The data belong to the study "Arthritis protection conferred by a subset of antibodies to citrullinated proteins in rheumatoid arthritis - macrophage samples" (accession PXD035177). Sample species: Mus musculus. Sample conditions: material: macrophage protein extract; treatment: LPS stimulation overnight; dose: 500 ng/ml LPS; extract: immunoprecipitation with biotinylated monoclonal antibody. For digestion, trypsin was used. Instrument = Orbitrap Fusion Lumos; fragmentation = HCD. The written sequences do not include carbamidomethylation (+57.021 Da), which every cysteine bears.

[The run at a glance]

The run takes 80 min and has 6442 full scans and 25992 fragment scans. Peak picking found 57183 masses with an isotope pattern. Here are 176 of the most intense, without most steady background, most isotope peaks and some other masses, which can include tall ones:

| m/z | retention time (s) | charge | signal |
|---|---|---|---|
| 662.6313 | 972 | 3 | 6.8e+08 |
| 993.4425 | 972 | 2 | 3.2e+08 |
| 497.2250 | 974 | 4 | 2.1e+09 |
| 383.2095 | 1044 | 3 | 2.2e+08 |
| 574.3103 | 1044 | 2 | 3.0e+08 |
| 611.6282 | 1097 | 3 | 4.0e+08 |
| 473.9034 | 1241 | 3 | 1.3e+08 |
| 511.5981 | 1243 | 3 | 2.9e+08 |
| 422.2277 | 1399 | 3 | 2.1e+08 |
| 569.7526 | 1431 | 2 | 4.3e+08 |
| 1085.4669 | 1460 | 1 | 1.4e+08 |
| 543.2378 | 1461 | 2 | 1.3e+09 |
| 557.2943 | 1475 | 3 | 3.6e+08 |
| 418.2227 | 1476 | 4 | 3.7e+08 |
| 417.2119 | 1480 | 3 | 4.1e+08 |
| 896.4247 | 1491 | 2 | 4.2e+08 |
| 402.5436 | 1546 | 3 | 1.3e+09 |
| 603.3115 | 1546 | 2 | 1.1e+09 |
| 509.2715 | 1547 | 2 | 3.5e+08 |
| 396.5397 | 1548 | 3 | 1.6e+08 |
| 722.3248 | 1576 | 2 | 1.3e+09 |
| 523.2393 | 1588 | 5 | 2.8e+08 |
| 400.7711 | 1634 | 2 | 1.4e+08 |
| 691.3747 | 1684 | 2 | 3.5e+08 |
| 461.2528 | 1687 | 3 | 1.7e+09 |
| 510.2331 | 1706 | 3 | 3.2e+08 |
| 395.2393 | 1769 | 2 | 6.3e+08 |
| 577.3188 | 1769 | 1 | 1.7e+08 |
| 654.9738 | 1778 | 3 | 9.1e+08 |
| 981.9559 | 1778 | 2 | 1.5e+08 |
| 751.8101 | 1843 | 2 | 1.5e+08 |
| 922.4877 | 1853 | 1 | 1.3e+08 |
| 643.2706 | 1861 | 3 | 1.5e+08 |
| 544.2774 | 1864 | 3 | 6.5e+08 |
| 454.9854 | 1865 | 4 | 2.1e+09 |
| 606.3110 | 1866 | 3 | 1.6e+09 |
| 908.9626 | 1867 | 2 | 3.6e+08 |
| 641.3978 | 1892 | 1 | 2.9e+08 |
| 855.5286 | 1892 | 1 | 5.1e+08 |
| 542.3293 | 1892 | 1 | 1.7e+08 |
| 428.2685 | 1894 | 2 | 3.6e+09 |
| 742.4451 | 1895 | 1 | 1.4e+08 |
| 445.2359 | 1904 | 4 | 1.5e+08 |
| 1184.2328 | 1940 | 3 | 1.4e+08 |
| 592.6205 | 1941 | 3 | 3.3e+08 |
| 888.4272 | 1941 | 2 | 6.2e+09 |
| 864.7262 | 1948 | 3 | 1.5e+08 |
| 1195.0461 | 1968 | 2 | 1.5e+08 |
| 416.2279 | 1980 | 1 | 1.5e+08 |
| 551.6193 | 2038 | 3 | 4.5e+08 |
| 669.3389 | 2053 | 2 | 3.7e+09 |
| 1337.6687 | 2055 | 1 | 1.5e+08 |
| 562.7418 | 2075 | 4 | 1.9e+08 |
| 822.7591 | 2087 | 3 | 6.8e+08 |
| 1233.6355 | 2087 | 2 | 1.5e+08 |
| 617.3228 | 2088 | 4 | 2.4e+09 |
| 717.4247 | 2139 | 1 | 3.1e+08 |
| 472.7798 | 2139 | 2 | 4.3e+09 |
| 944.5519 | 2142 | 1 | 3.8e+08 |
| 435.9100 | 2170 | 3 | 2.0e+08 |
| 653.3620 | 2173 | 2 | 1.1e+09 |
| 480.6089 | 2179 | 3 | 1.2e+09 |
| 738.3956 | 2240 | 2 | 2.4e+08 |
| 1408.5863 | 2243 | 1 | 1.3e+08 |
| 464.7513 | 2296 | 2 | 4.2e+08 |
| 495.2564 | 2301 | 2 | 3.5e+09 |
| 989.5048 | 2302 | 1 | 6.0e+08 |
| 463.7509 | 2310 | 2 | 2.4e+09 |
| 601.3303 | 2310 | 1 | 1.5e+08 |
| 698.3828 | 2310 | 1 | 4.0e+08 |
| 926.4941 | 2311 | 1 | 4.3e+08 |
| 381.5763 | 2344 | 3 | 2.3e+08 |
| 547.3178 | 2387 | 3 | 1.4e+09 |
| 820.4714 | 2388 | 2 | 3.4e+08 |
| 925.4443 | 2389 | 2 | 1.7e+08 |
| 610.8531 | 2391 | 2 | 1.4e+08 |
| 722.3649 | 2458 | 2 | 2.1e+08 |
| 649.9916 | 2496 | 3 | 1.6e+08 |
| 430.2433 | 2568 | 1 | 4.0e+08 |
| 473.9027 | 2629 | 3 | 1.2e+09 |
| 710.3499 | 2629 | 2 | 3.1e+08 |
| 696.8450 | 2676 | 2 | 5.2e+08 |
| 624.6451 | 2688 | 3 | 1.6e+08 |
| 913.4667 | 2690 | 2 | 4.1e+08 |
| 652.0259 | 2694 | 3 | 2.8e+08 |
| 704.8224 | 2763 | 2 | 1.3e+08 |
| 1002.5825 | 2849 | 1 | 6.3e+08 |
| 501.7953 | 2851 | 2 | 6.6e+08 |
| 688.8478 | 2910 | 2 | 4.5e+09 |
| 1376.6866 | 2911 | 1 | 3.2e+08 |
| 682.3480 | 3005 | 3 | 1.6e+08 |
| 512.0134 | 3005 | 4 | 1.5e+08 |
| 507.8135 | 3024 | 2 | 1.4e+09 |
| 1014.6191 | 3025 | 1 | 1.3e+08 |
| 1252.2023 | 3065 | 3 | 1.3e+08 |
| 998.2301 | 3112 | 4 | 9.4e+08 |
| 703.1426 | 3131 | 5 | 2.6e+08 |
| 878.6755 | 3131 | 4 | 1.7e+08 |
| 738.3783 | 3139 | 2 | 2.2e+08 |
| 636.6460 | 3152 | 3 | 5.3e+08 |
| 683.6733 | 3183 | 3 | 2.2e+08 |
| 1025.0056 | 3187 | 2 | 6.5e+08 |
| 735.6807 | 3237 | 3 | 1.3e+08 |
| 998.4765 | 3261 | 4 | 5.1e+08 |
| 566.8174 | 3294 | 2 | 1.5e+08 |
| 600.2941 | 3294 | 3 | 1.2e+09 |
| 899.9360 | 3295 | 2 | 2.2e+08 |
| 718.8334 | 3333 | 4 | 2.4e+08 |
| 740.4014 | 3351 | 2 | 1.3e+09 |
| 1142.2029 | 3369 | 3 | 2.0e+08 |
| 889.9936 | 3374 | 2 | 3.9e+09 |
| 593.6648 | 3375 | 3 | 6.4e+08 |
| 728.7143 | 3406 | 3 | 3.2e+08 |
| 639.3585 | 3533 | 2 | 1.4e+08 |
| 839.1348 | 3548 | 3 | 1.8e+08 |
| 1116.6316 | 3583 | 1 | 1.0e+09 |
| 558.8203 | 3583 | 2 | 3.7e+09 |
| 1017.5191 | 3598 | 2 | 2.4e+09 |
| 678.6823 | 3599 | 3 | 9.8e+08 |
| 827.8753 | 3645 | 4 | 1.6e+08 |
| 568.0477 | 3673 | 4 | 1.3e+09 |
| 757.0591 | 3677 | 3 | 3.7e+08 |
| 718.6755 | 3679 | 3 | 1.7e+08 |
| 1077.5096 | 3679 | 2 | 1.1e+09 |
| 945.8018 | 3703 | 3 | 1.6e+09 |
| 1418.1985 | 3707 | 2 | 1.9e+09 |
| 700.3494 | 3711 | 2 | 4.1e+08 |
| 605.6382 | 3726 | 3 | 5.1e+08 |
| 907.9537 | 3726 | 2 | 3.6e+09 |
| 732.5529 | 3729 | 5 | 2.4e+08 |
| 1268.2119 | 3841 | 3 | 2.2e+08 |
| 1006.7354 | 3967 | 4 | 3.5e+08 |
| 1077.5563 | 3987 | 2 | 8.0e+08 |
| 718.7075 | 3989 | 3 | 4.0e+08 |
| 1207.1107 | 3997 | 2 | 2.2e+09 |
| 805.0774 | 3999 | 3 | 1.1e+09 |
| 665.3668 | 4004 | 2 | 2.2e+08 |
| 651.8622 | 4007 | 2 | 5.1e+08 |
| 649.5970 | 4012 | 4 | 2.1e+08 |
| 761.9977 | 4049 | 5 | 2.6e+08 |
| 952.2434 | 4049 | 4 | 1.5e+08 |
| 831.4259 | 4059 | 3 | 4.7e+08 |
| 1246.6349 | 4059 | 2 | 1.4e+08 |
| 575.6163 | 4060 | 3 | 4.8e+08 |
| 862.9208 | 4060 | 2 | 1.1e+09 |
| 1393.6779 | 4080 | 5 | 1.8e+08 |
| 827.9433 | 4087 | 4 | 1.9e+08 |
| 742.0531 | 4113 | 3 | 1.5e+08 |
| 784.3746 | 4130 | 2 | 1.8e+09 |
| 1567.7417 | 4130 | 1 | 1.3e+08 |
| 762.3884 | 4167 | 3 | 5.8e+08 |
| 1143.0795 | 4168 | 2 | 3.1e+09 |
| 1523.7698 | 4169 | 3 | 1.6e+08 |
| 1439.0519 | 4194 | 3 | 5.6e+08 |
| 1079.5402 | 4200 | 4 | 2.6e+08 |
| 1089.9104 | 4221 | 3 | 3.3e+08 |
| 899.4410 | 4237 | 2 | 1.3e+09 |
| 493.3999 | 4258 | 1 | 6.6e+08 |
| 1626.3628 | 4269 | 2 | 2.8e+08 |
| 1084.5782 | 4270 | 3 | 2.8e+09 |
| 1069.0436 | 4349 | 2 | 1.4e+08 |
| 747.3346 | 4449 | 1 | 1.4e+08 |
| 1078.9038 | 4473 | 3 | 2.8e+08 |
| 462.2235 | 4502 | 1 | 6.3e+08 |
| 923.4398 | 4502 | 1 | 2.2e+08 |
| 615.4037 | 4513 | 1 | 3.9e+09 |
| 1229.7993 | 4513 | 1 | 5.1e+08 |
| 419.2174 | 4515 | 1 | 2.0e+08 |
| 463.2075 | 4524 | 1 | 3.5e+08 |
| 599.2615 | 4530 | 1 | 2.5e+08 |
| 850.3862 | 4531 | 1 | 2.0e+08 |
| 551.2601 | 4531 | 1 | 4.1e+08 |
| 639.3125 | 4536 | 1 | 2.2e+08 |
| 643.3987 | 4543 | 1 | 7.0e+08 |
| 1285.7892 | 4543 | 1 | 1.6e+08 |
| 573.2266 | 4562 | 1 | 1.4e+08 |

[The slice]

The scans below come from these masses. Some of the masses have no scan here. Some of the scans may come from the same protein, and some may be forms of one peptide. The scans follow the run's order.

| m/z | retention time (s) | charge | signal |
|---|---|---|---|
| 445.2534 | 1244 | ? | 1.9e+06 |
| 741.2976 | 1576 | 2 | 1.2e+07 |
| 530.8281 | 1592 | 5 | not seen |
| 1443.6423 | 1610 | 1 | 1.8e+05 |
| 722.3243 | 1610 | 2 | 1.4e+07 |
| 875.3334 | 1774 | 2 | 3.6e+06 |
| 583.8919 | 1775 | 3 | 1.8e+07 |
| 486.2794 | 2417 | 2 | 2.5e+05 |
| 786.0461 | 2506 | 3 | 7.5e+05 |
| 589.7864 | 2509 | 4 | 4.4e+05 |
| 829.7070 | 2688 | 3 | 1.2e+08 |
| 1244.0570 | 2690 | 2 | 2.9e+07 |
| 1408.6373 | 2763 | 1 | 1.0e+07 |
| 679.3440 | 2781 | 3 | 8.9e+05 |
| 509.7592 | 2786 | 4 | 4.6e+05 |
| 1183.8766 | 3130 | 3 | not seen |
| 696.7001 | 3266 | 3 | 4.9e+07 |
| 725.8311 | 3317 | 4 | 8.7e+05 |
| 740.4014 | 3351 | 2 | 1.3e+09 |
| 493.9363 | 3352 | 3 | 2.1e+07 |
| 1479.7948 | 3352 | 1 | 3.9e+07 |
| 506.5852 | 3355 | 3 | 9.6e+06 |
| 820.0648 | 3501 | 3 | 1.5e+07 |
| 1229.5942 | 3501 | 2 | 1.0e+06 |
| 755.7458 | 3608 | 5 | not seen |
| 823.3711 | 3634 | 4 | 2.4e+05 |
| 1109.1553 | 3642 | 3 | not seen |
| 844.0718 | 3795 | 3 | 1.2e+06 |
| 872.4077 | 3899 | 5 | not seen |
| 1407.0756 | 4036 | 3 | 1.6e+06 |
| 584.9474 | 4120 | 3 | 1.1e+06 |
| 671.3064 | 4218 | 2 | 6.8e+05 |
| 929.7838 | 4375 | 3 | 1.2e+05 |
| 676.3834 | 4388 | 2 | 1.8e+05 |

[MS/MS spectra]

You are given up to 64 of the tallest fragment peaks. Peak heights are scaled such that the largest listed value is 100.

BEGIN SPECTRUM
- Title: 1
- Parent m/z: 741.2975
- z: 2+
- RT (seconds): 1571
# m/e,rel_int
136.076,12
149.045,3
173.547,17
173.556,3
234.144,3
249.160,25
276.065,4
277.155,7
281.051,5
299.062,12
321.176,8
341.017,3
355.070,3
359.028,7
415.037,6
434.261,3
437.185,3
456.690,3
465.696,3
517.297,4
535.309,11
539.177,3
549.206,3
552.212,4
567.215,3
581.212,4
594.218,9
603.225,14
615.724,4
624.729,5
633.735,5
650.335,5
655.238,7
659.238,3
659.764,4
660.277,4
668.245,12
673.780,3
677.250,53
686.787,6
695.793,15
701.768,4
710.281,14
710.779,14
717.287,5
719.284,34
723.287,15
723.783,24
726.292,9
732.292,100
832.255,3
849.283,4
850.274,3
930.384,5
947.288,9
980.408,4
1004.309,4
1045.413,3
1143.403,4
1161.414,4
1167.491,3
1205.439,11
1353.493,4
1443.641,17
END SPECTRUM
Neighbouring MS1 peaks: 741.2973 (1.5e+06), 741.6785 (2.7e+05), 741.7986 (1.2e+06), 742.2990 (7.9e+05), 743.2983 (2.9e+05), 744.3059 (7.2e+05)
Interpretation: unassigned

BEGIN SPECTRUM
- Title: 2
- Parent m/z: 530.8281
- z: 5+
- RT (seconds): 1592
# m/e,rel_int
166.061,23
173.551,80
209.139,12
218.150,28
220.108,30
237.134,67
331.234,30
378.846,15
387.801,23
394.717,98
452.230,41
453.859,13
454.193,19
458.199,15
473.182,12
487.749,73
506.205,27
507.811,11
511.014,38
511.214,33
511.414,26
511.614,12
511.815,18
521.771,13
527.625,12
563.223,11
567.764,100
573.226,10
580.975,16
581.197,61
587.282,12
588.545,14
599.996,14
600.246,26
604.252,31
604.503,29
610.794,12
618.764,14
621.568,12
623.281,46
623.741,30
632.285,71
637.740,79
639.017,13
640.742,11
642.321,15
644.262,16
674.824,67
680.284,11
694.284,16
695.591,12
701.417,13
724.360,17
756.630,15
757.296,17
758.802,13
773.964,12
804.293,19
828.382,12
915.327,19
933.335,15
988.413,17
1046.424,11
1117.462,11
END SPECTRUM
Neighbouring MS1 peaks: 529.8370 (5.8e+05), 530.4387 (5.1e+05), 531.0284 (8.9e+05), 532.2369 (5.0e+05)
Interpretation: VHKECCHGDLLECADDRADLAK, carrying a calcium ion in place of two protons (+37.947 Da) at an undetermined site (prob. 0.40)
Annotation: 218.150 = y2; 331.234 = y3; 394.717 = y7^2+; 452.230 = y8^2+; 487.749 = y9^2+; 567.764 = y10^2+; 378.846 = y10^3+; 632.285 = y11^2+; 511.014 = y21^5+; 237.134 = b2; 581.197 = b9^2+; 387.801 = b9^3+; 637.740 = b10^2+; 694.284 = b11^2+; 758.802 = b12^2+; 506.205 = b12^3+; 621.568 = b15^3+; 773.964 = b19^3+; 623.281 = y11-H2O^2+; 209.139 = a2; 458.199 = internal-ADDR; 511.214 = y21^5+ isotope; 511.414 = y21^5+ 2nd isotope; 511.614 = y21^5+ 3rd isotope

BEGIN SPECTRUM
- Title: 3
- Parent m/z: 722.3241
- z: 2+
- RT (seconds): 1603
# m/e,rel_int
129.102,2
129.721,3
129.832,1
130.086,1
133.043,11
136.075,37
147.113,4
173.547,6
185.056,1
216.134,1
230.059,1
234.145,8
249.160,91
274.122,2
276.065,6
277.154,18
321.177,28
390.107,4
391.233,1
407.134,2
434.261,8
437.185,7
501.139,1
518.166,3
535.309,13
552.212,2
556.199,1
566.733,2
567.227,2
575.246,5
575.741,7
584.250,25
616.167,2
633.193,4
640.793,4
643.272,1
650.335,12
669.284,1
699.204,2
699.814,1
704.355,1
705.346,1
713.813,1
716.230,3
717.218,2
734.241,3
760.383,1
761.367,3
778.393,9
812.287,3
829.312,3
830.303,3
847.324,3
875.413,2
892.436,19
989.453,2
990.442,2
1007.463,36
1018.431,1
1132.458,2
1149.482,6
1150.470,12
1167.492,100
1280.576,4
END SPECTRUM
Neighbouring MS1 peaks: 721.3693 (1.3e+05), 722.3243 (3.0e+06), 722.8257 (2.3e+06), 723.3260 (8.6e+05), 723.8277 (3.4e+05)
Interpretation: YICDNQDTISSK (prob. 0.99)
Annotation: 147.113 = y1; 234.145 = y2; 321.177 = y3; 434.261 = y4; 535.309 = y5; 650.335 = y6; 778.393 = y7; 892.436 = y8; 1007.463 = y9; 1167.492 = y10; 584.250 = y10^2+; 1280.576 = y11; 640.793 = y11^2+; 277.154 = b2; 437.185 = b3; 552.212 = b4; 129.102 = y1-H2O; 130.086 = y1-NH3; 216.134 = y2-H2O; 760.383 = y7-H2O; 761.367 = y7-NH3; 875.413 = y8-NH3; 989.453 = y9-H2O; 990.442 = y9-NH3; 1149.482 = y10-H2O; 1150.470 = y10-NH3; 575.246 = y10-H2O^2+; 575.741 = y10-NH3^2+; 249.160 = a2; 713.813 = precursor-NH3^2+; 274.122 = internal-IC; 276.065 = internal-CD; 390.107 = internal-CDN; 518.166 = internal-CDNQ; 133.043 = imm. C(cam); 136.075 = imm. Y

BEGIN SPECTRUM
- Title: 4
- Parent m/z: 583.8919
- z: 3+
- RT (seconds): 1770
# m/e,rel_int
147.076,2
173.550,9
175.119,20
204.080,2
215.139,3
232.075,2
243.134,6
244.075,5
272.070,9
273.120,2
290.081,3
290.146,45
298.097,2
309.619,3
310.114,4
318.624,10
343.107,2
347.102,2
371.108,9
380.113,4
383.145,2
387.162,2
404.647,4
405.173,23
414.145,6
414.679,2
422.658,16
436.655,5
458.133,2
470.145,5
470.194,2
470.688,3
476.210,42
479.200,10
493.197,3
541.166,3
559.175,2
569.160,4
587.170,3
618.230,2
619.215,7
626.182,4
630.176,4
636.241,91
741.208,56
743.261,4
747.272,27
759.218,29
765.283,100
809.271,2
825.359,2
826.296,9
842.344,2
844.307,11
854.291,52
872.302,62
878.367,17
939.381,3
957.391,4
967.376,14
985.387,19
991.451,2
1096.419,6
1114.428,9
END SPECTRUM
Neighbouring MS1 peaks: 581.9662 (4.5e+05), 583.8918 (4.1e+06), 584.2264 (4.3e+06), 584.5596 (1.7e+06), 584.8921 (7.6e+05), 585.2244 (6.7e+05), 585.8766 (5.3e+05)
Interpretation: ECCHGDLLECADDR (prob. 0.99)
Annotation: 175.119 = y1; 290.146 = y2; 405.173 = y3; 476.210 = y4; 636.241 = y5; 318.624 = y5^2+; 765.283 = y6; 383.145 = y6^2+; 878.367 = y7; 991.451 = y8; 290.081 = b2; 587.170 = b4; 759.218 = b6; 380.113 = b6^2+; 872.302 = b7; 436.655 = b7^2+; 985.387 = b8; 493.197 = b8^2+; 1114.428 = b9; 273.120 = y2-NH3; 387.162 = y3-H2O; 618.230 = y5-H2O; 619.215 = y5-NH3; 309.619 = y5-H2O^2+; 310.114 = y5-NH3^2+; 747.272 = y6-H2O; 272.070 = b2-H2O; 569.160 = b4-H2O; 626.182 = b5-H2O; 741.208 = b6-H2O; 371.108 = b6-H2O^2+; 854.291 = b7-H2O; 967.376 = b8-H2O; 1096.419 = b9-H2O; 559.175 = a4; 844.307 = a7; 957.391 = a8; 204.080 = internal-CA-CO; 215.139 = internal-LE-CO; 232.075 = internal-CA; 243.134 = internal-LE; 298.097 = internal-CH; 347.102 = internal-CAD; 470.145 = internal-CHGD

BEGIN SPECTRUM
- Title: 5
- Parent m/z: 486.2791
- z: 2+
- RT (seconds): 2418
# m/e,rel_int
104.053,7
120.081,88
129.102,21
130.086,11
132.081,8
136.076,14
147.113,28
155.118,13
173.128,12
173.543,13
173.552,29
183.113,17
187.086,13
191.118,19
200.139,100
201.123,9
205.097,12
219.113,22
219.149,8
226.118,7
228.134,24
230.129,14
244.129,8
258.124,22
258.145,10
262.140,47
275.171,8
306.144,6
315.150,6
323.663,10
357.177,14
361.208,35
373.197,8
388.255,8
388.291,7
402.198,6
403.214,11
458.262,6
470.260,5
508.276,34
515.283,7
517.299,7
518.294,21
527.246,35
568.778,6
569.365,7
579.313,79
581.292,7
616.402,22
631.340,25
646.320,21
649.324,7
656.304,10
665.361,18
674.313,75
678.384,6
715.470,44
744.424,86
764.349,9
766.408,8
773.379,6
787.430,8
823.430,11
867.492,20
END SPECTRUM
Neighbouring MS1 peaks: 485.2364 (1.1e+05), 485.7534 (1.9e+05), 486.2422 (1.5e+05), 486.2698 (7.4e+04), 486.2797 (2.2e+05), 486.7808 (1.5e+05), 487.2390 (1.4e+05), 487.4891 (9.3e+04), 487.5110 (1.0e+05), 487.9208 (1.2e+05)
Interpretation: NILDQQLK (prob. 0.85)
Annotation: 147.113 = y1; 388.255 = y3; 631.340 = y5; 744.424 = y6; 228.134 = b2; 129.102 = y1-H2O; 130.086 = y1-NH3; 200.139 = a2; 357.177 = internal-LDQ; 470.260 = internal-ILDQ

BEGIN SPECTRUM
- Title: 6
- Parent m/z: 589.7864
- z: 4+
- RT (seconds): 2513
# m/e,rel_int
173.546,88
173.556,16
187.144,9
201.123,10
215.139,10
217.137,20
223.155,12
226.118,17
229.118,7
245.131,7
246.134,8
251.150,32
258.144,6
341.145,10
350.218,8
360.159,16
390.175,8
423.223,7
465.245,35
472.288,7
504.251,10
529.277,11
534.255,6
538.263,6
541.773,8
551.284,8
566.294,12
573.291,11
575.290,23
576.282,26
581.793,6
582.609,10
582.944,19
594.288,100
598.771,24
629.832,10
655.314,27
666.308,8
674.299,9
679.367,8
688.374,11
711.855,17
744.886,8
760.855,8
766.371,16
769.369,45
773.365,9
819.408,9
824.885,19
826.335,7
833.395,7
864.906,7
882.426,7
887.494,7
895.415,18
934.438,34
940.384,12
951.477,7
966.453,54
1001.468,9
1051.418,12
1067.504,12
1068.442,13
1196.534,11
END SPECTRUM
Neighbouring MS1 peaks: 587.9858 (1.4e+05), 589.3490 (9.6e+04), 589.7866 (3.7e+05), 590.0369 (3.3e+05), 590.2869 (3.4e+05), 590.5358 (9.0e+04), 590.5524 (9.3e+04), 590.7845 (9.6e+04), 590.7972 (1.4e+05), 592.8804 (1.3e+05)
Interpretation: HLVDEPQN[Deamidated]LIKQNCDQFEK (prob. 0.99)
Annotation: 423.223 = y3; 551.284 = y4; 666.308 = y5; 826.335 = y6; 940.384 = y7; 1068.442 = y8; 1196.534 = y9; 598.771 = y9^2+; 655.314 = y10^2+; 711.855 = y11^2+; 769.369 = y12^2+; 833.395 = y13^2+; 251.150 = b2; 350.218 = b3; 465.245 = b4; 594.288 = b5; 258.144 = y2-H2O; 534.255 = y4-NH3; 1051.418 = y8-NH3; 760.855 = y12-NH3^2+; 824.885 = y13-NH3^2+; 576.282 = b5-H2O; 223.155 = a2; 566.294 = a5; 201.123 = internal-N[Deamidated]L-CO; 226.118 = internal-PQ; 229.118 = internal-N[Deamidated]L; 341.145 = internal-PQN[Deamidated]

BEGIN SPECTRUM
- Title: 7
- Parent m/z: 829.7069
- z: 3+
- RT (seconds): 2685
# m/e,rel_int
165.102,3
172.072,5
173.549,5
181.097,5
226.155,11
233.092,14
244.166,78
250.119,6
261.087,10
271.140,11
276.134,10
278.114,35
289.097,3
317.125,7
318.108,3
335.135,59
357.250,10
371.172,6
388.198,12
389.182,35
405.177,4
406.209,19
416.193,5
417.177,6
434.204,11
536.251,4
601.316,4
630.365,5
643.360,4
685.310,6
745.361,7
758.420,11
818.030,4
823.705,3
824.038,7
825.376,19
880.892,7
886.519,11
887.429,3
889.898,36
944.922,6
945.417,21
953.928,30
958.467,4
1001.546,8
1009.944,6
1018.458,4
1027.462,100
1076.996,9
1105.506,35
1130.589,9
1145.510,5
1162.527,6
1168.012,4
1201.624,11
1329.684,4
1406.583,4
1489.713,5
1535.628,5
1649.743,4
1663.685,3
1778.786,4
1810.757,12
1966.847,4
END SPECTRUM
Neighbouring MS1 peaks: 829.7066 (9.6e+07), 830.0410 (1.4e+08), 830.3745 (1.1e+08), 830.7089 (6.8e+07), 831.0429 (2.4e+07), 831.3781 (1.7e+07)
Interpretation: YNGVFQECCQAEDKGACLLPK (prob. 0.99)
Annotation: 244.166 = y2; 357.250 = y3; 630.365 = y5; 758.420 = y7; 886.519 = y8; 1001.546 = y9; 1130.589 = y10; 1201.624 = y11; 601.316 = y11^2+; 1329.684 = y12; 1489.713 = y13; 745.361 = y13^2+; 1649.743 = y14; 825.376 = y14^2+; 1778.786 = y15; 889.898 = y15^2+; 953.928 = y16^2+; 1027.462 = y17^2+; 1076.996 = y18^2+; 1105.506 = y19^2+; 1162.527 = y20^2+; 278.114 = b2; 335.135 = b3; 434.204 = b4; 226.155 = y2-H2O; 880.892 = y15-H2O^2+; 944.922 = y16-H2O^2+; 945.417 = y16-NH3^2+; 1018.458 = y17-H2O^2+; 261.087 = b2-NH3; 317.125 = b3-H2O; 318.108 = b3-NH3; 416.193 = b4-H2O; 417.177 = b4-NH3; 250.119 = a2; 406.209 = a4; 823.705 = precursor-H2O^3+; 824.038 = precursor-NH3^3+; 172.072 = internal-NG; 271.140 = internal-NGV; 276.134 = internal-FQ; 289.097 = internal-CQ; 405.177 = internal-FQE

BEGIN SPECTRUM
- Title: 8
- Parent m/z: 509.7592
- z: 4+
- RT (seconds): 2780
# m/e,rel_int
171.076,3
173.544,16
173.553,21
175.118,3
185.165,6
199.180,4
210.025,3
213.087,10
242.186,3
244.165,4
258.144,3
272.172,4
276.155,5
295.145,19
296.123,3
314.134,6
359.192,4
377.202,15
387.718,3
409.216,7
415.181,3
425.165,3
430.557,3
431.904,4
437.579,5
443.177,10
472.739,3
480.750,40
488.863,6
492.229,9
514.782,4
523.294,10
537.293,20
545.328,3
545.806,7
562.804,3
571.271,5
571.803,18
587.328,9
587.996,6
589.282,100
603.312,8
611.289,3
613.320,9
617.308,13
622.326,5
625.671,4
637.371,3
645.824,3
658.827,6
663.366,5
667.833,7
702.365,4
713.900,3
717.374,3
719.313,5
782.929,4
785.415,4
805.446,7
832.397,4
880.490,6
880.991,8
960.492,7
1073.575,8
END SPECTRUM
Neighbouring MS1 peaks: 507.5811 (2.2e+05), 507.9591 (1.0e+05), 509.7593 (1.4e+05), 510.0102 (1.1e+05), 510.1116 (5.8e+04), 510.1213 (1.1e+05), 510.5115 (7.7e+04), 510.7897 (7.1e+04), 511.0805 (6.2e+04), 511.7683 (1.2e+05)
Interpretation: KLFTFHADICTLPDTEK (prob. 0.99)
Annotation: 276.155 = y2; 377.202 = y3; 492.229 = y4; 589.282 = y5; 295.145 = y5^2+; 702.365 = y6; 242.186 = b2; 637.371 = b5; 387.718 = b6^2+; 960.492 = b8; 480.750 = b8^2+; 1073.575 = b9; 537.293 = b9^2+; 617.308 = b10^2+; 667.833 = b11^2+; 258.144 = y2-H2O; 359.192 = y3-H2O; 571.271 = y5-H2O; 658.827 = b11-H2O^2+; 213.087 = internal-PD; 296.123 = internal-PDT-H2O; 314.134 = internal-PDT; 443.177 = internal-PDTE

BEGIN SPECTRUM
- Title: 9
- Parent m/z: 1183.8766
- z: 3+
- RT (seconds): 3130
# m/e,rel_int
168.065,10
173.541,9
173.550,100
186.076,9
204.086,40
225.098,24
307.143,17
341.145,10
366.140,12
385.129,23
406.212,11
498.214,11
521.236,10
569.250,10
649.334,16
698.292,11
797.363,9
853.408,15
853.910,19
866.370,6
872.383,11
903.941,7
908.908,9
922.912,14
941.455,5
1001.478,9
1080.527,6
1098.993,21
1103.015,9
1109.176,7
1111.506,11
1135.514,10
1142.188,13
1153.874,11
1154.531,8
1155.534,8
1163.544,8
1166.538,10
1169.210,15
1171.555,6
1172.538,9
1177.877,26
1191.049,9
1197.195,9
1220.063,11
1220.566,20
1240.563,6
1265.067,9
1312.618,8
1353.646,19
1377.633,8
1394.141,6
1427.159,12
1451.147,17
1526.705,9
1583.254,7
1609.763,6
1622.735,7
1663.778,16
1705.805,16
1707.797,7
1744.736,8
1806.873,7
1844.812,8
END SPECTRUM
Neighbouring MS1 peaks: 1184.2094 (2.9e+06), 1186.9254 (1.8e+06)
Interpretation: SHCIAEVEKDAIPENLPPLTADFAEDKDVCK with a calcium ion in place of two protons (+37.947 Da); the site is not settled (prob. 0.90)
Annotation: 307.143 = y2; 406.212 = y3; 521.236 = y4; 649.334 = y5; 1111.506 = y9; 1705.805 = y15; 853.408 = y15^2+; 1098.993 = y19^2+; 1155.534 = y20^2+; 1191.049 = y21^2+; 1312.618 = y23^2+; 1526.705 = y27^2+; 1583.254 = y28^2+; 1109.176 = y29^3+; 225.098 = b2; 385.129 = b3; 498.214 = b4; 569.250 = b5; 698.292 = b6; 797.363 = b7; 1240.563 = b11; 1353.646 = b12; 866.370 = b15^2+; 1844.812 = b16; 922.912 = b16^2+; 1220.063 = b22^2+; 1451.147 = b26^2+; 1177.877 = precursor-H2O^3+; 853.910 = y15^2+ isotope; 1220.566 = b22^2+ isotope

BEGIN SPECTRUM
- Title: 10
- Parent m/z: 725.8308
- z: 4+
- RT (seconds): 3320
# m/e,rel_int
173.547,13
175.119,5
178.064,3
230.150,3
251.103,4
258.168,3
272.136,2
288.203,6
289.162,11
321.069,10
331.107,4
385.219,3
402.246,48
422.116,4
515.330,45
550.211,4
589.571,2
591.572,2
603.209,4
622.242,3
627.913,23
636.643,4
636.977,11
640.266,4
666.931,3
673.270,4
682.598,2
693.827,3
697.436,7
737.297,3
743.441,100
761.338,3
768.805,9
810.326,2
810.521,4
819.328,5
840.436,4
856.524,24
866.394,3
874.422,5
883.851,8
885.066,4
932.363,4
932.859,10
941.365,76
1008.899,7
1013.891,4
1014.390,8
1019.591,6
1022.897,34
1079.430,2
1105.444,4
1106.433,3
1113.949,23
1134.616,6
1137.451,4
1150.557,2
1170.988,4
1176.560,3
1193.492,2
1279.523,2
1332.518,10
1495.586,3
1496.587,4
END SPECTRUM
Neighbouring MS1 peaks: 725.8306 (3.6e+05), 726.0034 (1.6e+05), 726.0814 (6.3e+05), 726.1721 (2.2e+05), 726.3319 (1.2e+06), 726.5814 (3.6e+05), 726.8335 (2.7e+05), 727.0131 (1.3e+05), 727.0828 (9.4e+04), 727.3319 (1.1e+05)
Interpretation: CCTKPESERMPCTEDYLS[Formyl]LILNR (prob. 0.90)
Annotation: 175.119 = y1; 289.162 = y2; 402.246 = y3; 515.330 = y4; 258.168 = y4^2+; 743.441 = y6; 856.524 = y7; 1019.591 = y8; 1134.616 = y9; 636.977 = y15^3+; 321.069 = b2; 422.116 = b3; 550.211 = b4; 1279.523 = b10; 640.266 = b10^2+; 768.805 = b12^2+; 819.328 = b13^2+; 883.851 = b14^2+; 589.571 = b14^3+; 941.365 = b15^2+; 627.913 = b15^3+; 1022.897 = b16^2+; 1079.430 = b17^2+; 1193.492 = b19^2+; 272.136 = y2-NH3; 385.219 = y3-NH3; 810.326 = b13-H2O^2+; 932.363 = b15-H2O^2+; 932.859 = b15-NH3^2+; 1013.891 = b16-H2O^2+; 1014.390 = b16-NH3^2+; 230.150 = internal-TK; 603.209 = internal-PCTED

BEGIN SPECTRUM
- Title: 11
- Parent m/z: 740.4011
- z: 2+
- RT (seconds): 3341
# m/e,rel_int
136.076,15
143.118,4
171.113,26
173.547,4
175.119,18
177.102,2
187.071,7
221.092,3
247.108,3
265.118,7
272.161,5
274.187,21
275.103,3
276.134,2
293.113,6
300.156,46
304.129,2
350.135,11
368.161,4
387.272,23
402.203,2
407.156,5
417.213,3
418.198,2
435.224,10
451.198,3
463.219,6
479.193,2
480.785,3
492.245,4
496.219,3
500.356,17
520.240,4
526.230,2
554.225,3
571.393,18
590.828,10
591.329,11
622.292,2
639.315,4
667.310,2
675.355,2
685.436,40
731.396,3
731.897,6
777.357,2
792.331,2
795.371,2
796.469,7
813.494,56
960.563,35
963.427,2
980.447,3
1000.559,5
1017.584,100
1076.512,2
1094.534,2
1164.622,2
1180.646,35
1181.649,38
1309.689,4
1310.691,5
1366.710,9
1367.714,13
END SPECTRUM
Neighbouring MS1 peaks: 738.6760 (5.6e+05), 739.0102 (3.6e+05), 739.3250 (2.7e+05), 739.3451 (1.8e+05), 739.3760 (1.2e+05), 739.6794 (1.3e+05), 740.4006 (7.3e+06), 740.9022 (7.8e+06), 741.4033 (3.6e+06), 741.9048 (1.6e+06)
Interpretation: LGEYGFQNALIVR (prob. 0.95)
Annotation: 175.119 = y1; 274.187 = y2; 387.272 = y3; 500.356 = y4; 571.393 = y5; 685.436 = y6; 813.494 = y7; 960.563 = y8; 480.785 = y8^2+; 1017.584 = y9; 1180.646 = y10; 590.828 = y10^2+; 1309.689 = y11; 1366.710 = y12; 171.113 = b2; 300.156 = b3; 463.219 = b4; 520.240 = b5; 667.310 = b6; 795.371 = b7; 980.447 = b9; 796.469 = y7-NH3; 1000.559 = y9-NH3; 777.357 = b7-H2O; 963.427 = b9-NH3; 1076.512 = b10-NH3; 143.118 = a2; 272.161 = a3; 435.224 = a4; 492.245 = a5; 639.315 = a6; 731.396 = precursor-H2O^2+; 187.071 = internal-GE; 221.092 = internal-YG; 265.118 = internal-EY-CO; 275.103 = internal-EY-H2O; 276.134 = internal-FQ; 293.113 = internal-EY; 350.135 = internal-GEY; 368.161 = internal-YGF; 407.156 = internal-GEYG; 496.219 = internal-YGFQ; 136.076 = imm. Y; 591.329 = y10^2+ isotope; 1181.649 = y10 isotope; 1310.691 = y11 isotope; 1367.714 = y12 isotope

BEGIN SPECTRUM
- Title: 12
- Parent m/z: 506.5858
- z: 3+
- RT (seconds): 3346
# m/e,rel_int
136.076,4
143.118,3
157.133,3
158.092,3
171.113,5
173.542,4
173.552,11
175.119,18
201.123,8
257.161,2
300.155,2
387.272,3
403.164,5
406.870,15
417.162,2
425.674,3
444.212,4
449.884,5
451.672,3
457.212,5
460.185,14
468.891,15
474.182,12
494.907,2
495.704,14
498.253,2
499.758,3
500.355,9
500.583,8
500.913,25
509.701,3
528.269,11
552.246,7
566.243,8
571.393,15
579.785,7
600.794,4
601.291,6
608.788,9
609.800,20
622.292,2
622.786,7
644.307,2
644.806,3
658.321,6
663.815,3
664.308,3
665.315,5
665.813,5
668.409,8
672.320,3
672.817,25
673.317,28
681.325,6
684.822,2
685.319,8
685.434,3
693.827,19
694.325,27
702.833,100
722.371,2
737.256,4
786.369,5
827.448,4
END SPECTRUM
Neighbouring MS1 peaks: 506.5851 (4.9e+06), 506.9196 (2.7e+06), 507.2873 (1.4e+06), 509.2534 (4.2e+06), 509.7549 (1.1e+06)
Interpretation: no confident match

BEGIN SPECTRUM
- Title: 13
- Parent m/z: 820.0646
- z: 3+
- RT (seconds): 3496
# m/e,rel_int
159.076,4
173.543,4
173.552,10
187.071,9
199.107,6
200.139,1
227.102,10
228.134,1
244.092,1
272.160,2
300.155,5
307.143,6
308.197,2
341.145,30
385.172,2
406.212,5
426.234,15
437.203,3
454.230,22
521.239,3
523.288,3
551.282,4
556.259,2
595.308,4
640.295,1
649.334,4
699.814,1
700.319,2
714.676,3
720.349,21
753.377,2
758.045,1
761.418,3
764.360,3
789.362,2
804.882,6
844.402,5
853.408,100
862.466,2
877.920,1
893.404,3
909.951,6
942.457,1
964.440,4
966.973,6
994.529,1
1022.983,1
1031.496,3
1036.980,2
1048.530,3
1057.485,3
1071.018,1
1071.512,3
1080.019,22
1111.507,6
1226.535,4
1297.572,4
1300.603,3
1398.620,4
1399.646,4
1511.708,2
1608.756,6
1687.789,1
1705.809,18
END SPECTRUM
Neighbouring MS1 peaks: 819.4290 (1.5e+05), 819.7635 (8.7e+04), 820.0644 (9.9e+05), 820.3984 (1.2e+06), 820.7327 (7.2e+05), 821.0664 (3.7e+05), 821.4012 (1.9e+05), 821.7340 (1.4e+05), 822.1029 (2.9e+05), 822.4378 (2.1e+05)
Relative to scan 9, the neutral mass is about 1091.44 Da lighter. The peaks in common include that scan's y2, y3, y4, y5, y9, y15 and y15^2+. Shifted by that mass: that scan's b16 to 753.377 (b7 here).
Interpretation: DAIPENLPPLTADFAEDKDVCK (prob. 0.99)
Annotation: 307.143 = y2; 406.212 = y3; 521.239 = y4; 649.334 = y5; 764.360 = y6; 893.404 = y7; 964.440 = y8; 1111.507 = y9; 556.259 = y9^2+; 1226.535 = y10; 1297.572 = y11; 1398.620 = y12; 699.814 = y12^2+; 1511.708 = y13; 1608.756 = y14; 804.882 = y14^2+; 1705.809 = y15; 853.408 = y15^2+; 909.951 = y16^2+; 966.973 = y17^2+; 1031.496 = y18^2+; 1080.019 = y19^2+; 720.349 = y19^3+; 758.045 = y20^3+; 187.071 = b2; 300.155 = b3; 640.295 = b6; 753.377 = b7; 1687.789 = y15-H2O; 844.402 = y15-H2O^2+; 1022.983 = y18-NH3^2+; 1071.018 = y19-H2O^2+; 1071.512 = y19-NH3^2+; 159.076 = a2; 272.160 = a3; 199.107 = internal-PE-CO; 200.139 = internal-NL-CO; 227.102 = internal-PE; 228.134 = internal-NL; 244.092 = internal-EN; 308.197 = internal-LPP; 341.145 = internal-PEN; 454.230 = internal-IPEN; 551.282 = internal-PENLP; 595.308 = internal-PPLTAD; 700.319 = y12^2+ isotope

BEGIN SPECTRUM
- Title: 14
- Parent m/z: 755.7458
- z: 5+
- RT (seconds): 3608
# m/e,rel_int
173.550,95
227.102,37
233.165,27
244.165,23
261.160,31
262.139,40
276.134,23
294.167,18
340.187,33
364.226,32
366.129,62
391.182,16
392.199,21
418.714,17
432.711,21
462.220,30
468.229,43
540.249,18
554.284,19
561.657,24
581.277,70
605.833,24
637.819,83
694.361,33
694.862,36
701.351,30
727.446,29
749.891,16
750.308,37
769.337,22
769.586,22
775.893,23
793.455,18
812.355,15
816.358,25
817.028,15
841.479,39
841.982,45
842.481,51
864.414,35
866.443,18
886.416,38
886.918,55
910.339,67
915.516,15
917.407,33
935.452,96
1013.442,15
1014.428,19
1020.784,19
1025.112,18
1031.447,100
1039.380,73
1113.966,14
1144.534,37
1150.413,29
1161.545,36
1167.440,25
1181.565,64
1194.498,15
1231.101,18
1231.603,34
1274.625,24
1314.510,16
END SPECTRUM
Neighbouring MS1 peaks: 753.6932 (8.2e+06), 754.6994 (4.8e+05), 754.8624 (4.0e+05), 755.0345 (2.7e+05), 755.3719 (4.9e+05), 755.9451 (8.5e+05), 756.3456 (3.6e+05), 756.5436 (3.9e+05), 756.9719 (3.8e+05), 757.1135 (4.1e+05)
Interpretation: RHPYFYAPELLYYANKYN[Deamidated]GVFQECCQAEDK (prob. 0.70); or RHPYFYAPELLYYAN[Deamidated]KYNGVFQECCQAEDK (prob. 0.30)
The doubt is over which residue is modified.
Annotation (first sequence): 262.139 = y2; 391.182 = y3; 462.220 = y4; 750.308 = y6; 910.339 = y7; 1039.380 = y8; 1167.440 = y9; 1314.510 = y10; 1194.498 = y19^2+; 294.167 = b2; 554.284 = b4; 701.351 = b5; 864.414 = b6; 432.711 = b6^2+; 935.452 = b7; 468.229 = b7^2+; 1161.545 = b9; 581.277 = b9^2+; 1274.625 = b10; 637.819 = b10^2+; 694.361 = b11^2+; 775.893 = b12^2+; 1181.565 = b19^2+; 1231.101 = b20^2+; 1150.413 = y9-NH3; 227.102 = internal-PE; 276.134 = internal-FQ; 340.187 = internal-PEL; 694.862 = b11^2+ isotope; 1231.603 = b20^2+ isotope

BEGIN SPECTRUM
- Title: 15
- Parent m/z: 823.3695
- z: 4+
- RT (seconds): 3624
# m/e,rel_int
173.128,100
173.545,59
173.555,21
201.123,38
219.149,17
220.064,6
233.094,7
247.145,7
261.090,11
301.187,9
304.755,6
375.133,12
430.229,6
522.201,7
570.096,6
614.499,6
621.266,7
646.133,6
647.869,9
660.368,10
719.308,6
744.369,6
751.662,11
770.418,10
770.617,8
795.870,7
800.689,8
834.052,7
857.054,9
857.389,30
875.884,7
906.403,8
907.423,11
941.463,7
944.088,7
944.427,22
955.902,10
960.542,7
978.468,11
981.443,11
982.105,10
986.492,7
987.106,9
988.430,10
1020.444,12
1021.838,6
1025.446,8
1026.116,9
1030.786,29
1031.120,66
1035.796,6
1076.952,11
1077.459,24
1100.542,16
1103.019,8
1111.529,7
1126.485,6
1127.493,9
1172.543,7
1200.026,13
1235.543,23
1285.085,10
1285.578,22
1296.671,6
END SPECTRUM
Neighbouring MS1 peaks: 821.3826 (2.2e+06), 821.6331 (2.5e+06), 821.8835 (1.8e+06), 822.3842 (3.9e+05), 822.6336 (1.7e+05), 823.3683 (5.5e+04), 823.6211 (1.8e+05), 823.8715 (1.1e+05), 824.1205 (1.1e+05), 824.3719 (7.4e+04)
Interpretation: TVMENFVAFVD[Dehydrated]KCCAADDKEACFAVEGPK (prob. 0.10); or TVMENFVAFVDKCCAADD[Dehydrated]KEACFAVEGPK (prob. 0.10); or TVMENFVAFVDKCCAAD[Dehydrated]DKEACFAVEGPK (prob. 0.10); or TVMENFVAFVDKCCAADDKE[Dehydrated]ACFAVEGPK (prob. 0.05)
The doubt is over which residue is modified.
Annotation (first sequence): 301.187 = y3; 430.229 = y4; 978.468 = y9; 1076.952 = y19^2+; 1126.485 = y20^2+; 1200.026 = y21^2+; 1235.543 = y22^2+; 1285.085 = y23^2+; 857.054 = y23^3+; 944.088 = y25^3+; 987.106 = y26^3+; 1030.786 = y27^3+; 201.123 = b2; 173.128 = a2; 375.133 = internal-MEN; 522.201 = internal-MENF; 944.427 = y25^3+ isotope; 1031.120 = y27^3+ isotope; 1077.459 = y19^2+ isotope; 1285.578 = y23^2+ isotope

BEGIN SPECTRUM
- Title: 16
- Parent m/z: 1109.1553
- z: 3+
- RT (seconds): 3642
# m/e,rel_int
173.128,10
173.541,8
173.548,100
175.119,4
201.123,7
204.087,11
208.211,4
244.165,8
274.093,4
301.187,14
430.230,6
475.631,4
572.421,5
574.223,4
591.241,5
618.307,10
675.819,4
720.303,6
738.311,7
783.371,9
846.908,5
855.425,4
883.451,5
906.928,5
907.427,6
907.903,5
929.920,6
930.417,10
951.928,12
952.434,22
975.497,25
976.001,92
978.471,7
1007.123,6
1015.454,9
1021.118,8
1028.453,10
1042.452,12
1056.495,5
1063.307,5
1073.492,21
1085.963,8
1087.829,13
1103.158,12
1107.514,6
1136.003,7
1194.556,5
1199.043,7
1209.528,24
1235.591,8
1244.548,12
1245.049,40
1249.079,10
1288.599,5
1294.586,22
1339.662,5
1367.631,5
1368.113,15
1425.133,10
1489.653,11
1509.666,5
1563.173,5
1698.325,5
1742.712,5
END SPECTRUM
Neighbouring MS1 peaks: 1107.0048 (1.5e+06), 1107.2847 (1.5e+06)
Interpretation: no reliable match

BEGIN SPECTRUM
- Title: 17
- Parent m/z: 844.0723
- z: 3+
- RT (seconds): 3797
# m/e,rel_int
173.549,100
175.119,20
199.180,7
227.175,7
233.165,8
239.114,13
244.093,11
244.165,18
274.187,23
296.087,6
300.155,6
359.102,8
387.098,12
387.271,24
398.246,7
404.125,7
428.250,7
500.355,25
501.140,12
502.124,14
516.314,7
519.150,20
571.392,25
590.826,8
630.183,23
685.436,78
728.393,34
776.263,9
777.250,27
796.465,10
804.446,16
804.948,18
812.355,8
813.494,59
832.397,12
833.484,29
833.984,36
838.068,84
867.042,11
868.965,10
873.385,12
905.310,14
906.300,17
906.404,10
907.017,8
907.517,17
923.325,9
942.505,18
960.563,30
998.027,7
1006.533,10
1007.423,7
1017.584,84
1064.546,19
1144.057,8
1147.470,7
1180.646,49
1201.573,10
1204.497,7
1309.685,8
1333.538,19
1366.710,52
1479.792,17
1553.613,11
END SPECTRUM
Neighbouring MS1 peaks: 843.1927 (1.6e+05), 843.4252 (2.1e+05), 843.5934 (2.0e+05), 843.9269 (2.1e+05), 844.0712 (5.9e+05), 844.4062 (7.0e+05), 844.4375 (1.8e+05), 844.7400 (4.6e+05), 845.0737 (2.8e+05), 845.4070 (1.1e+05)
Relative to scan 11, the neutral mass is about 1050.41 Da heavier. The peaks in common include that scan's y6, y7, y8, y9, y10, y10^2+, y11 and y12.
Interpretation: QN[Deamidated]CDQFEKLGEYGFQNALIVR (prob. 0.99)
Annotation: 175.119 = y1; 274.187 = y2; 387.271 = y3; 500.355 = y4; 571.392 = y5; 685.436 = y6; 813.494 = y7; 960.563 = y8; 1017.584 = y9; 1180.646 = y10; 590.826 = y10^2+; 1309.685 = y11; 1366.710 = y12; 1479.792 = y13; 804.446 = y14^2+; 868.965 = y15^2+; 942.505 = y16^2+; 1006.533 = y17^2+; 1144.057 = y19^2+; 1201.573 = y20^2+; 244.093 = b2; 404.125 = b3; 519.150 = b4; 923.325 = b7; 796.465 = y7-NH3; 998.027 = y17-NH3^2+; 387.098 = b3-NH3; 501.140 = b4-H2O; 502.124 = b4-NH3; 630.183 = b5-NH3; 776.263 = b6-H2O; 777.250 = b6-NH3; 905.310 = b7-H2O; 906.300 = b7-NH3; 1147.470 = b9-NH3; 1204.497 = b10-NH3; 1333.538 = b11-NH3; 1553.613 = b13-NH3; 1007.423 = b17-NH3^2+; 838.068 = precursor-H2O^3+; 199.180 = internal-LI-CO; 227.175 = internal-LI; 300.155 = internal-LGE; 428.250 = internal-EKLG; 804.948 = y14^2+ isotope

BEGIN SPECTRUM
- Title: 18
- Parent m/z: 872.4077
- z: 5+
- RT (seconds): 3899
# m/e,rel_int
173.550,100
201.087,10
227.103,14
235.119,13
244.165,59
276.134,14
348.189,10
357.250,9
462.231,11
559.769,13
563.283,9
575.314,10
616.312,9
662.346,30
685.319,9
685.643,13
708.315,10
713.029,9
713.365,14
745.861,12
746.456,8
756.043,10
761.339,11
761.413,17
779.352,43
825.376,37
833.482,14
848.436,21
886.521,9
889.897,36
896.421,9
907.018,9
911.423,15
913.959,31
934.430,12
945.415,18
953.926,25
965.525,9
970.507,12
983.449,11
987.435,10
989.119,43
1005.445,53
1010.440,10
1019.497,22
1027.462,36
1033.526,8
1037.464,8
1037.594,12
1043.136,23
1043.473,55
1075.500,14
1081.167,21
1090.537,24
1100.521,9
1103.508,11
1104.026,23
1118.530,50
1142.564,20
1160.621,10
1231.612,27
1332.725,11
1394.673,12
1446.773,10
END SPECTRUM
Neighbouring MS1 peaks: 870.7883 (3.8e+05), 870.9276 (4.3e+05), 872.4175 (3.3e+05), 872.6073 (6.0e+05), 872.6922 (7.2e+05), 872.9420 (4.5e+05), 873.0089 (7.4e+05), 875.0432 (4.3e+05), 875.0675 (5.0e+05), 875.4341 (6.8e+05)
Against scan 7, this peptide measures about 1870.90 Da heavier. The peaks in common include scan 7's y2, y3, y8, y14^2+, y15^2+, y16^2+ and y17^2+.
Interpretation: HPYFYAPELLYYANKYN[Deamidated]GVFQECCQAEDKGACLLPK (prob. 0.60); or HPYFYAPELLYYAN[Deamidated]KYNGVFQECCQAEDKGACLLPK (prob. 0.15); or HPYFYAPELLYYANKYNGVFQECCQAEDKGACLLPK via the M+1 peak (prob. 0.05)
Annotation (first sequence): 244.165 = y2; 357.250 = y3; 886.521 = y8; 825.376 = y14^2+; 889.897 = y15^2+; 953.926 = y16^2+; 1027.462 = y17^2+; 934.430 = y24^3+; 1043.136 = y26^3+; 235.119 = b2; 708.315 = b5; 779.352 = b6; 1005.445 = b8; 1118.530 = b9; 559.769 = b9^2+; 1231.612 = b10; 616.312 = b10^2+; 1394.673 = b11; 1103.508 = b18^2+; 1010.440 = b24^3+; 945.415 = y16-NH3^2+; 761.339 = b6-H2O; 987.435 = b8-H2O; 1100.521 = b9-H2O; 1090.537 = a9; 201.087 = internal-AE; 227.103 = internal-PE; 276.134 = internal-FQ; 1043.473 = y26^3+ isotope

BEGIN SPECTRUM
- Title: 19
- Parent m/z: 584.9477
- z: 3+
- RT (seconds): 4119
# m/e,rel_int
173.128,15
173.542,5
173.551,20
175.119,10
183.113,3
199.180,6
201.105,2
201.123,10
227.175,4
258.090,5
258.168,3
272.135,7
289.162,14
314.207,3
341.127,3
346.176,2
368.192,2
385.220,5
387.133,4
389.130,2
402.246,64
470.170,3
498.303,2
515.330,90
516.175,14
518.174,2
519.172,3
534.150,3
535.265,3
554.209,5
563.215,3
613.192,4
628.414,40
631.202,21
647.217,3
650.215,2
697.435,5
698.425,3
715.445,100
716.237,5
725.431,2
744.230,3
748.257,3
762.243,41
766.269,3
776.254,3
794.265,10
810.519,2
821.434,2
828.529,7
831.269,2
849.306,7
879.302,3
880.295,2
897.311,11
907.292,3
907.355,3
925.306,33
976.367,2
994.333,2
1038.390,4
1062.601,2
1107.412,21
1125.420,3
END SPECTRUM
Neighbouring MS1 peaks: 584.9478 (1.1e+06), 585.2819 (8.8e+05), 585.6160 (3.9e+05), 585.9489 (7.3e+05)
Relative to scan 10, this peptide measures about 1147.47 Da lighter. The peaks in common include scan 10's y1, y2, y3, y4 and y4^2+.
Interpretation: MPCT[Formyl]EDYLSLILNR (prob. 0.60); or [Formyl]-MPCTEDYLSLILNR (prob. 0.30)
The doubt is over which residue is modified.
Annotation (first sequence): 175.119 = y1; 289.162 = y2; 402.246 = y3; 515.330 = y4; 258.168 = y4^2+; 628.414 = y5; 715.445 = y6; 828.529 = y7; 389.130 = b3; 518.174 = b4; 647.217 = b5; 762.243 = b6; 925.306 = b7; 1038.390 = b8; 1125.420 = b9; 272.135 = y2-NH3; 385.220 = y3-NH3; 498.303 = y4-NH3; 697.435 = y6-H2O; 698.425 = y6-NH3; 810.519 = y7-H2O; 744.230 = b6-H2O; 907.292 = b7-H2O; 1107.412 = b9-H2O; 201.105 = a2; 897.311 = a7; 173.128 = internal-LS-CO; 183.113 = internal-LS-H2O; 199.180 = internal-LI-CO; 201.123 = internal-LS; 227.175 = internal-LI; 258.090 = internal-PC; 314.207 = internal-LSL; 387.133 = internal-PCT[Formyl]; 516.175 = internal-PCT[Formyl]E; 534.150 = internal-CT[Formyl]ED; 631.202 = internal-PCT[Formyl]ED; 794.265 = internal-PCT[Formyl]EDY

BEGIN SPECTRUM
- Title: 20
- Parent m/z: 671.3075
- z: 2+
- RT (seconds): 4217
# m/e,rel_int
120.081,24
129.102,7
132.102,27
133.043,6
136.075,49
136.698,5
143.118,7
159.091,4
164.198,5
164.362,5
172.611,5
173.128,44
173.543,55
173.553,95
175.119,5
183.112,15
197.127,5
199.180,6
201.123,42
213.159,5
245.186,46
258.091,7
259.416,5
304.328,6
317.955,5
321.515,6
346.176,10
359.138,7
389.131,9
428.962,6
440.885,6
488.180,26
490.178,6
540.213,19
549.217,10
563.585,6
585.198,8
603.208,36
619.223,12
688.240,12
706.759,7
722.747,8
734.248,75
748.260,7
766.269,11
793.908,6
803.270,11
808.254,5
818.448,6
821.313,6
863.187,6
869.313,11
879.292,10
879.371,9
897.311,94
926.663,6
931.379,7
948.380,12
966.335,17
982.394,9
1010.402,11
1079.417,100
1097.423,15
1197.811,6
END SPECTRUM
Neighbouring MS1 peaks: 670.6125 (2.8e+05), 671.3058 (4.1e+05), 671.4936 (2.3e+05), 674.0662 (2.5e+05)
Interpretation: MPCTEDYLSLI (prob. 0.99)
Annotation: 132.102 = y1; 245.186 = y2; 389.131 = b3; 490.178 = b4; 619.223 = b5; 734.248 = b6; 897.311 = b7; 1010.402 = b8; 1097.423 = b9; 1079.417 = b9-H2O; 869.313 = a7; 982.394 = a8; 173.128 = internal-LS-CO; 183.112 = internal-LS-H2O; 201.123 = internal-LS; 258.091 = internal-PC; 359.138 = internal-PCT; 488.180 = internal-PCTE; 603.208 = internal-PCTED; 766.269 = internal-PCTEDY; 133.043 = imm. C(cam); 136.075 = imm. Y

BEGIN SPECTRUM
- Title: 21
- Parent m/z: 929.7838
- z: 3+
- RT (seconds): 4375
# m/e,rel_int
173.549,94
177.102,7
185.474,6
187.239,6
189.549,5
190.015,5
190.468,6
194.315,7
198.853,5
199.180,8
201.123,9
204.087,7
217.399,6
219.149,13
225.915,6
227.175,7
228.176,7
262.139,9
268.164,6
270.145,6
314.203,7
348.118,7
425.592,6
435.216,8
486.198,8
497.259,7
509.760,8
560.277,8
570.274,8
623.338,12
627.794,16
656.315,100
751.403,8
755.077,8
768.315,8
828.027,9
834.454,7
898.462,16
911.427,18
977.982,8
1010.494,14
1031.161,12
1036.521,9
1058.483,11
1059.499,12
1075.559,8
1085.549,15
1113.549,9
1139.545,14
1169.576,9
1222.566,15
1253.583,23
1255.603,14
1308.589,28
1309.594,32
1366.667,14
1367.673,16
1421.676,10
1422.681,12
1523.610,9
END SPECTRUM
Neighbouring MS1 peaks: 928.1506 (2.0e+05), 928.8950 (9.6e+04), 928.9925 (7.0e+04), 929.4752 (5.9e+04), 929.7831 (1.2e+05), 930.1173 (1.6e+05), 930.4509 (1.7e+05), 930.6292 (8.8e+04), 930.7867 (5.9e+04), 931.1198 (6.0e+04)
Interpretation: LLDSMHDVVENLLSYCFQTFLDK (prob. 0.99)
Annotation: 262.139 = y2; 623.338 = y5; 751.403 = y6; 898.462 = y7; 1058.483 = y8; 1308.589 = y10; 1421.676 = y11; 227.175 = b2; 560.277 = b5; 911.427 = b8; 1010.494 = b9; 1139.545 = b10; 570.274 = b10^2+; 1253.583 = b11; 1366.667 = b12; 199.180 = a2; 314.203 = a3; 1309.594 = y10 isotope; 1367.673 = b12 isotope; 1422.681 = y11 isotope

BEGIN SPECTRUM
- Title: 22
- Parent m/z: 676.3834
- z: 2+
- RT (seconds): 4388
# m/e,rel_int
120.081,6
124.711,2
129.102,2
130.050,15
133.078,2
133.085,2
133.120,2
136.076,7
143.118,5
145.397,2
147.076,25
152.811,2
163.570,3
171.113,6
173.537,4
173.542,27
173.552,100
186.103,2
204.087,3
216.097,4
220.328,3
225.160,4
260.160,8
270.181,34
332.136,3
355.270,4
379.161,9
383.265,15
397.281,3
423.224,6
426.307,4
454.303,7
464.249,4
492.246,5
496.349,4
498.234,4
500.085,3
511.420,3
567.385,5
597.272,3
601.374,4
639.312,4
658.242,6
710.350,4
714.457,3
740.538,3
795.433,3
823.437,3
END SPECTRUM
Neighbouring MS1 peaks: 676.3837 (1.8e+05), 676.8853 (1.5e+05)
Interpretation: GLVLIAFSQYLQ (prob. 0.99)
Annotation: 147.076 = y1; 260.160 = y2; 423.224 = y3; 171.113 = b2; 270.181 = b3; 383.265 = b4; 496.349 = b5; 567.385 = b6; 714.457 = b7; 130.050 = y1-NH3; 143.118 = a2; 355.270 = a4; 379.161 = internal-SQY; 397.281 = internal-VLIA; 492.246 = internal-SQYL; 120.081 = imm. F; 136.076 = imm. Y

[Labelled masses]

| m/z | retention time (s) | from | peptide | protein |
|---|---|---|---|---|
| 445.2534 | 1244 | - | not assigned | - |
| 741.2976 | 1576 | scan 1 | not assigned | - |
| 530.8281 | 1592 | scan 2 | VHKECCHGDLLECADDRADLAK plus a calcium ion in place of two protons (+37.947 Da), site not determined (only a guess) | ALB of Bos taurus, a contaminant, if the peptide is right |
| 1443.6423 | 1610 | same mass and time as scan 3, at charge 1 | YICDNQDTISSK | ALB of Bos taurus, a contaminant |
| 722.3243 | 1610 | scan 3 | YICDNQDTISSK | ALB of Bos taurus, a contaminant |
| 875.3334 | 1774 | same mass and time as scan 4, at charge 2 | ECCHGDLLECADDR | ALB of Bos taurus, a contaminant |
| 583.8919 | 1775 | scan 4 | ECCHGDLLECADDR | ALB of Bos taurus, a contaminant |
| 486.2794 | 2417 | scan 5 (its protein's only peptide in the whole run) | NILDQQLK | Cyld (rests on one peptide) |
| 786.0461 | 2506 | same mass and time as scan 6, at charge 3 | HLVDEPQN[Deamidated]LIKQNCDQFEK | ALB of Bos taurus, a contaminant |
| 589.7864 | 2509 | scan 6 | HLVDEPQN[Deamidated]LIKQNCDQFEK | ALB of Bos taurus, a contaminant |
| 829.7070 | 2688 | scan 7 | YNGVFQECCQAEDKGACLLPK | ALB of Bos taurus, a contaminant |
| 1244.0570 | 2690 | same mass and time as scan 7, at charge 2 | YNGVFQECCQAEDKGACLLPK | ALB of Bos taurus, a contaminant |
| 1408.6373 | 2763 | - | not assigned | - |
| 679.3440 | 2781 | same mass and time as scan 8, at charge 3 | KLFTFHADICTLPDTEK | ALB of Bos taurus, a contaminant |
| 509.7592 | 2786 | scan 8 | KLFTFHADICTLPDTEK | ALB of Bos taurus, a contaminant |
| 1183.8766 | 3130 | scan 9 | SHCIAEVEKDAIPENLPPLTADFAEDKDVCK + a calcium ion in place of two protons (+37.947 Da) (site open) | ALB of Bos taurus, a contaminant |
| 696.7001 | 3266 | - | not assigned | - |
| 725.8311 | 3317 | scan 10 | CCTKPESERMPCTEDYLS[Formyl]LILNR | ALB of Bos taurus, a contaminant |
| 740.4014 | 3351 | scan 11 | LGEYGFQNALIVR | ALB of Bos taurus, a contaminant |
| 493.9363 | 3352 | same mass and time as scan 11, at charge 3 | LGEYGFQNALIVR | ALB of Bos taurus, a contaminant |
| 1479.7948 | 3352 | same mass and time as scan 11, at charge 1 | LGEYGFQNALIVR | ALB of Bos taurus, a contaminant |
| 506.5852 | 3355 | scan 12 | not assigned | - |
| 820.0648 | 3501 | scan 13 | DAIPENLPPLTADFAEDKDVCK | ALB of Bos taurus, a contaminant |
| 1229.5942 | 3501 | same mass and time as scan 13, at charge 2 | DAIPENLPPLTADFAEDKDVCK | ALB of Bos taurus, a contaminant |
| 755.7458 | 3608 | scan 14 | RHPYFYAPELLYYANKYN[Deamidated]GVFQECCQAEDK (site uncertain) | ALB of Bos taurus, a contaminant |
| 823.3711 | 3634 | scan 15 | TVMENFVAFVD[Dehydrated]KCCAADDKEACFAVEGPK (only a guess) | ALB of Bos taurus, a contaminant, if the peptide is right |
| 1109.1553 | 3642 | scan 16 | not assigned | - |
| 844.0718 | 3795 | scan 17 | QN[Deamidated]CDQFEKLGEYGFQNALIVR | ALB of Bos taurus, a contaminant |
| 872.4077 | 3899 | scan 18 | HPYFYAPELLYYANKYN[Deamidated]GVFQECCQAEDKGACLLPK (uncertain) | ALB of Bos taurus, a contaminant, if the peptide is right |
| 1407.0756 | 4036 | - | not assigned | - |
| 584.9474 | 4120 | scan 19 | MPCT[Formyl]EDYLSLILNR (site uncertain) | ALB of Bos taurus, a contaminant |
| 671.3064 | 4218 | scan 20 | MPCTEDYLSLI | ALB of Bos taurus, a contaminant |
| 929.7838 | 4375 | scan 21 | LLDSMHDVVENLLSYCFQTFLDK | Nr3c1 |
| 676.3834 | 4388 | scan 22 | GLVLIAFSQYLQ | ALB of Bos taurus, a contaminant |

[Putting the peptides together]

- Scans 3, 4, 6, 7, 8, 9, 10, 11, 13, 14, 17, 19, 20 and 22: 14 peptides of Albumin (ALB, P02769, Bos taurus), a common contaminant. These scans cover residues 45-56, 168-204, 267-280, 286-297, 310-340, 402-433, 460-482 and 528-544 of its 607 residues. Scans 2, 15 and 18 may belong here too.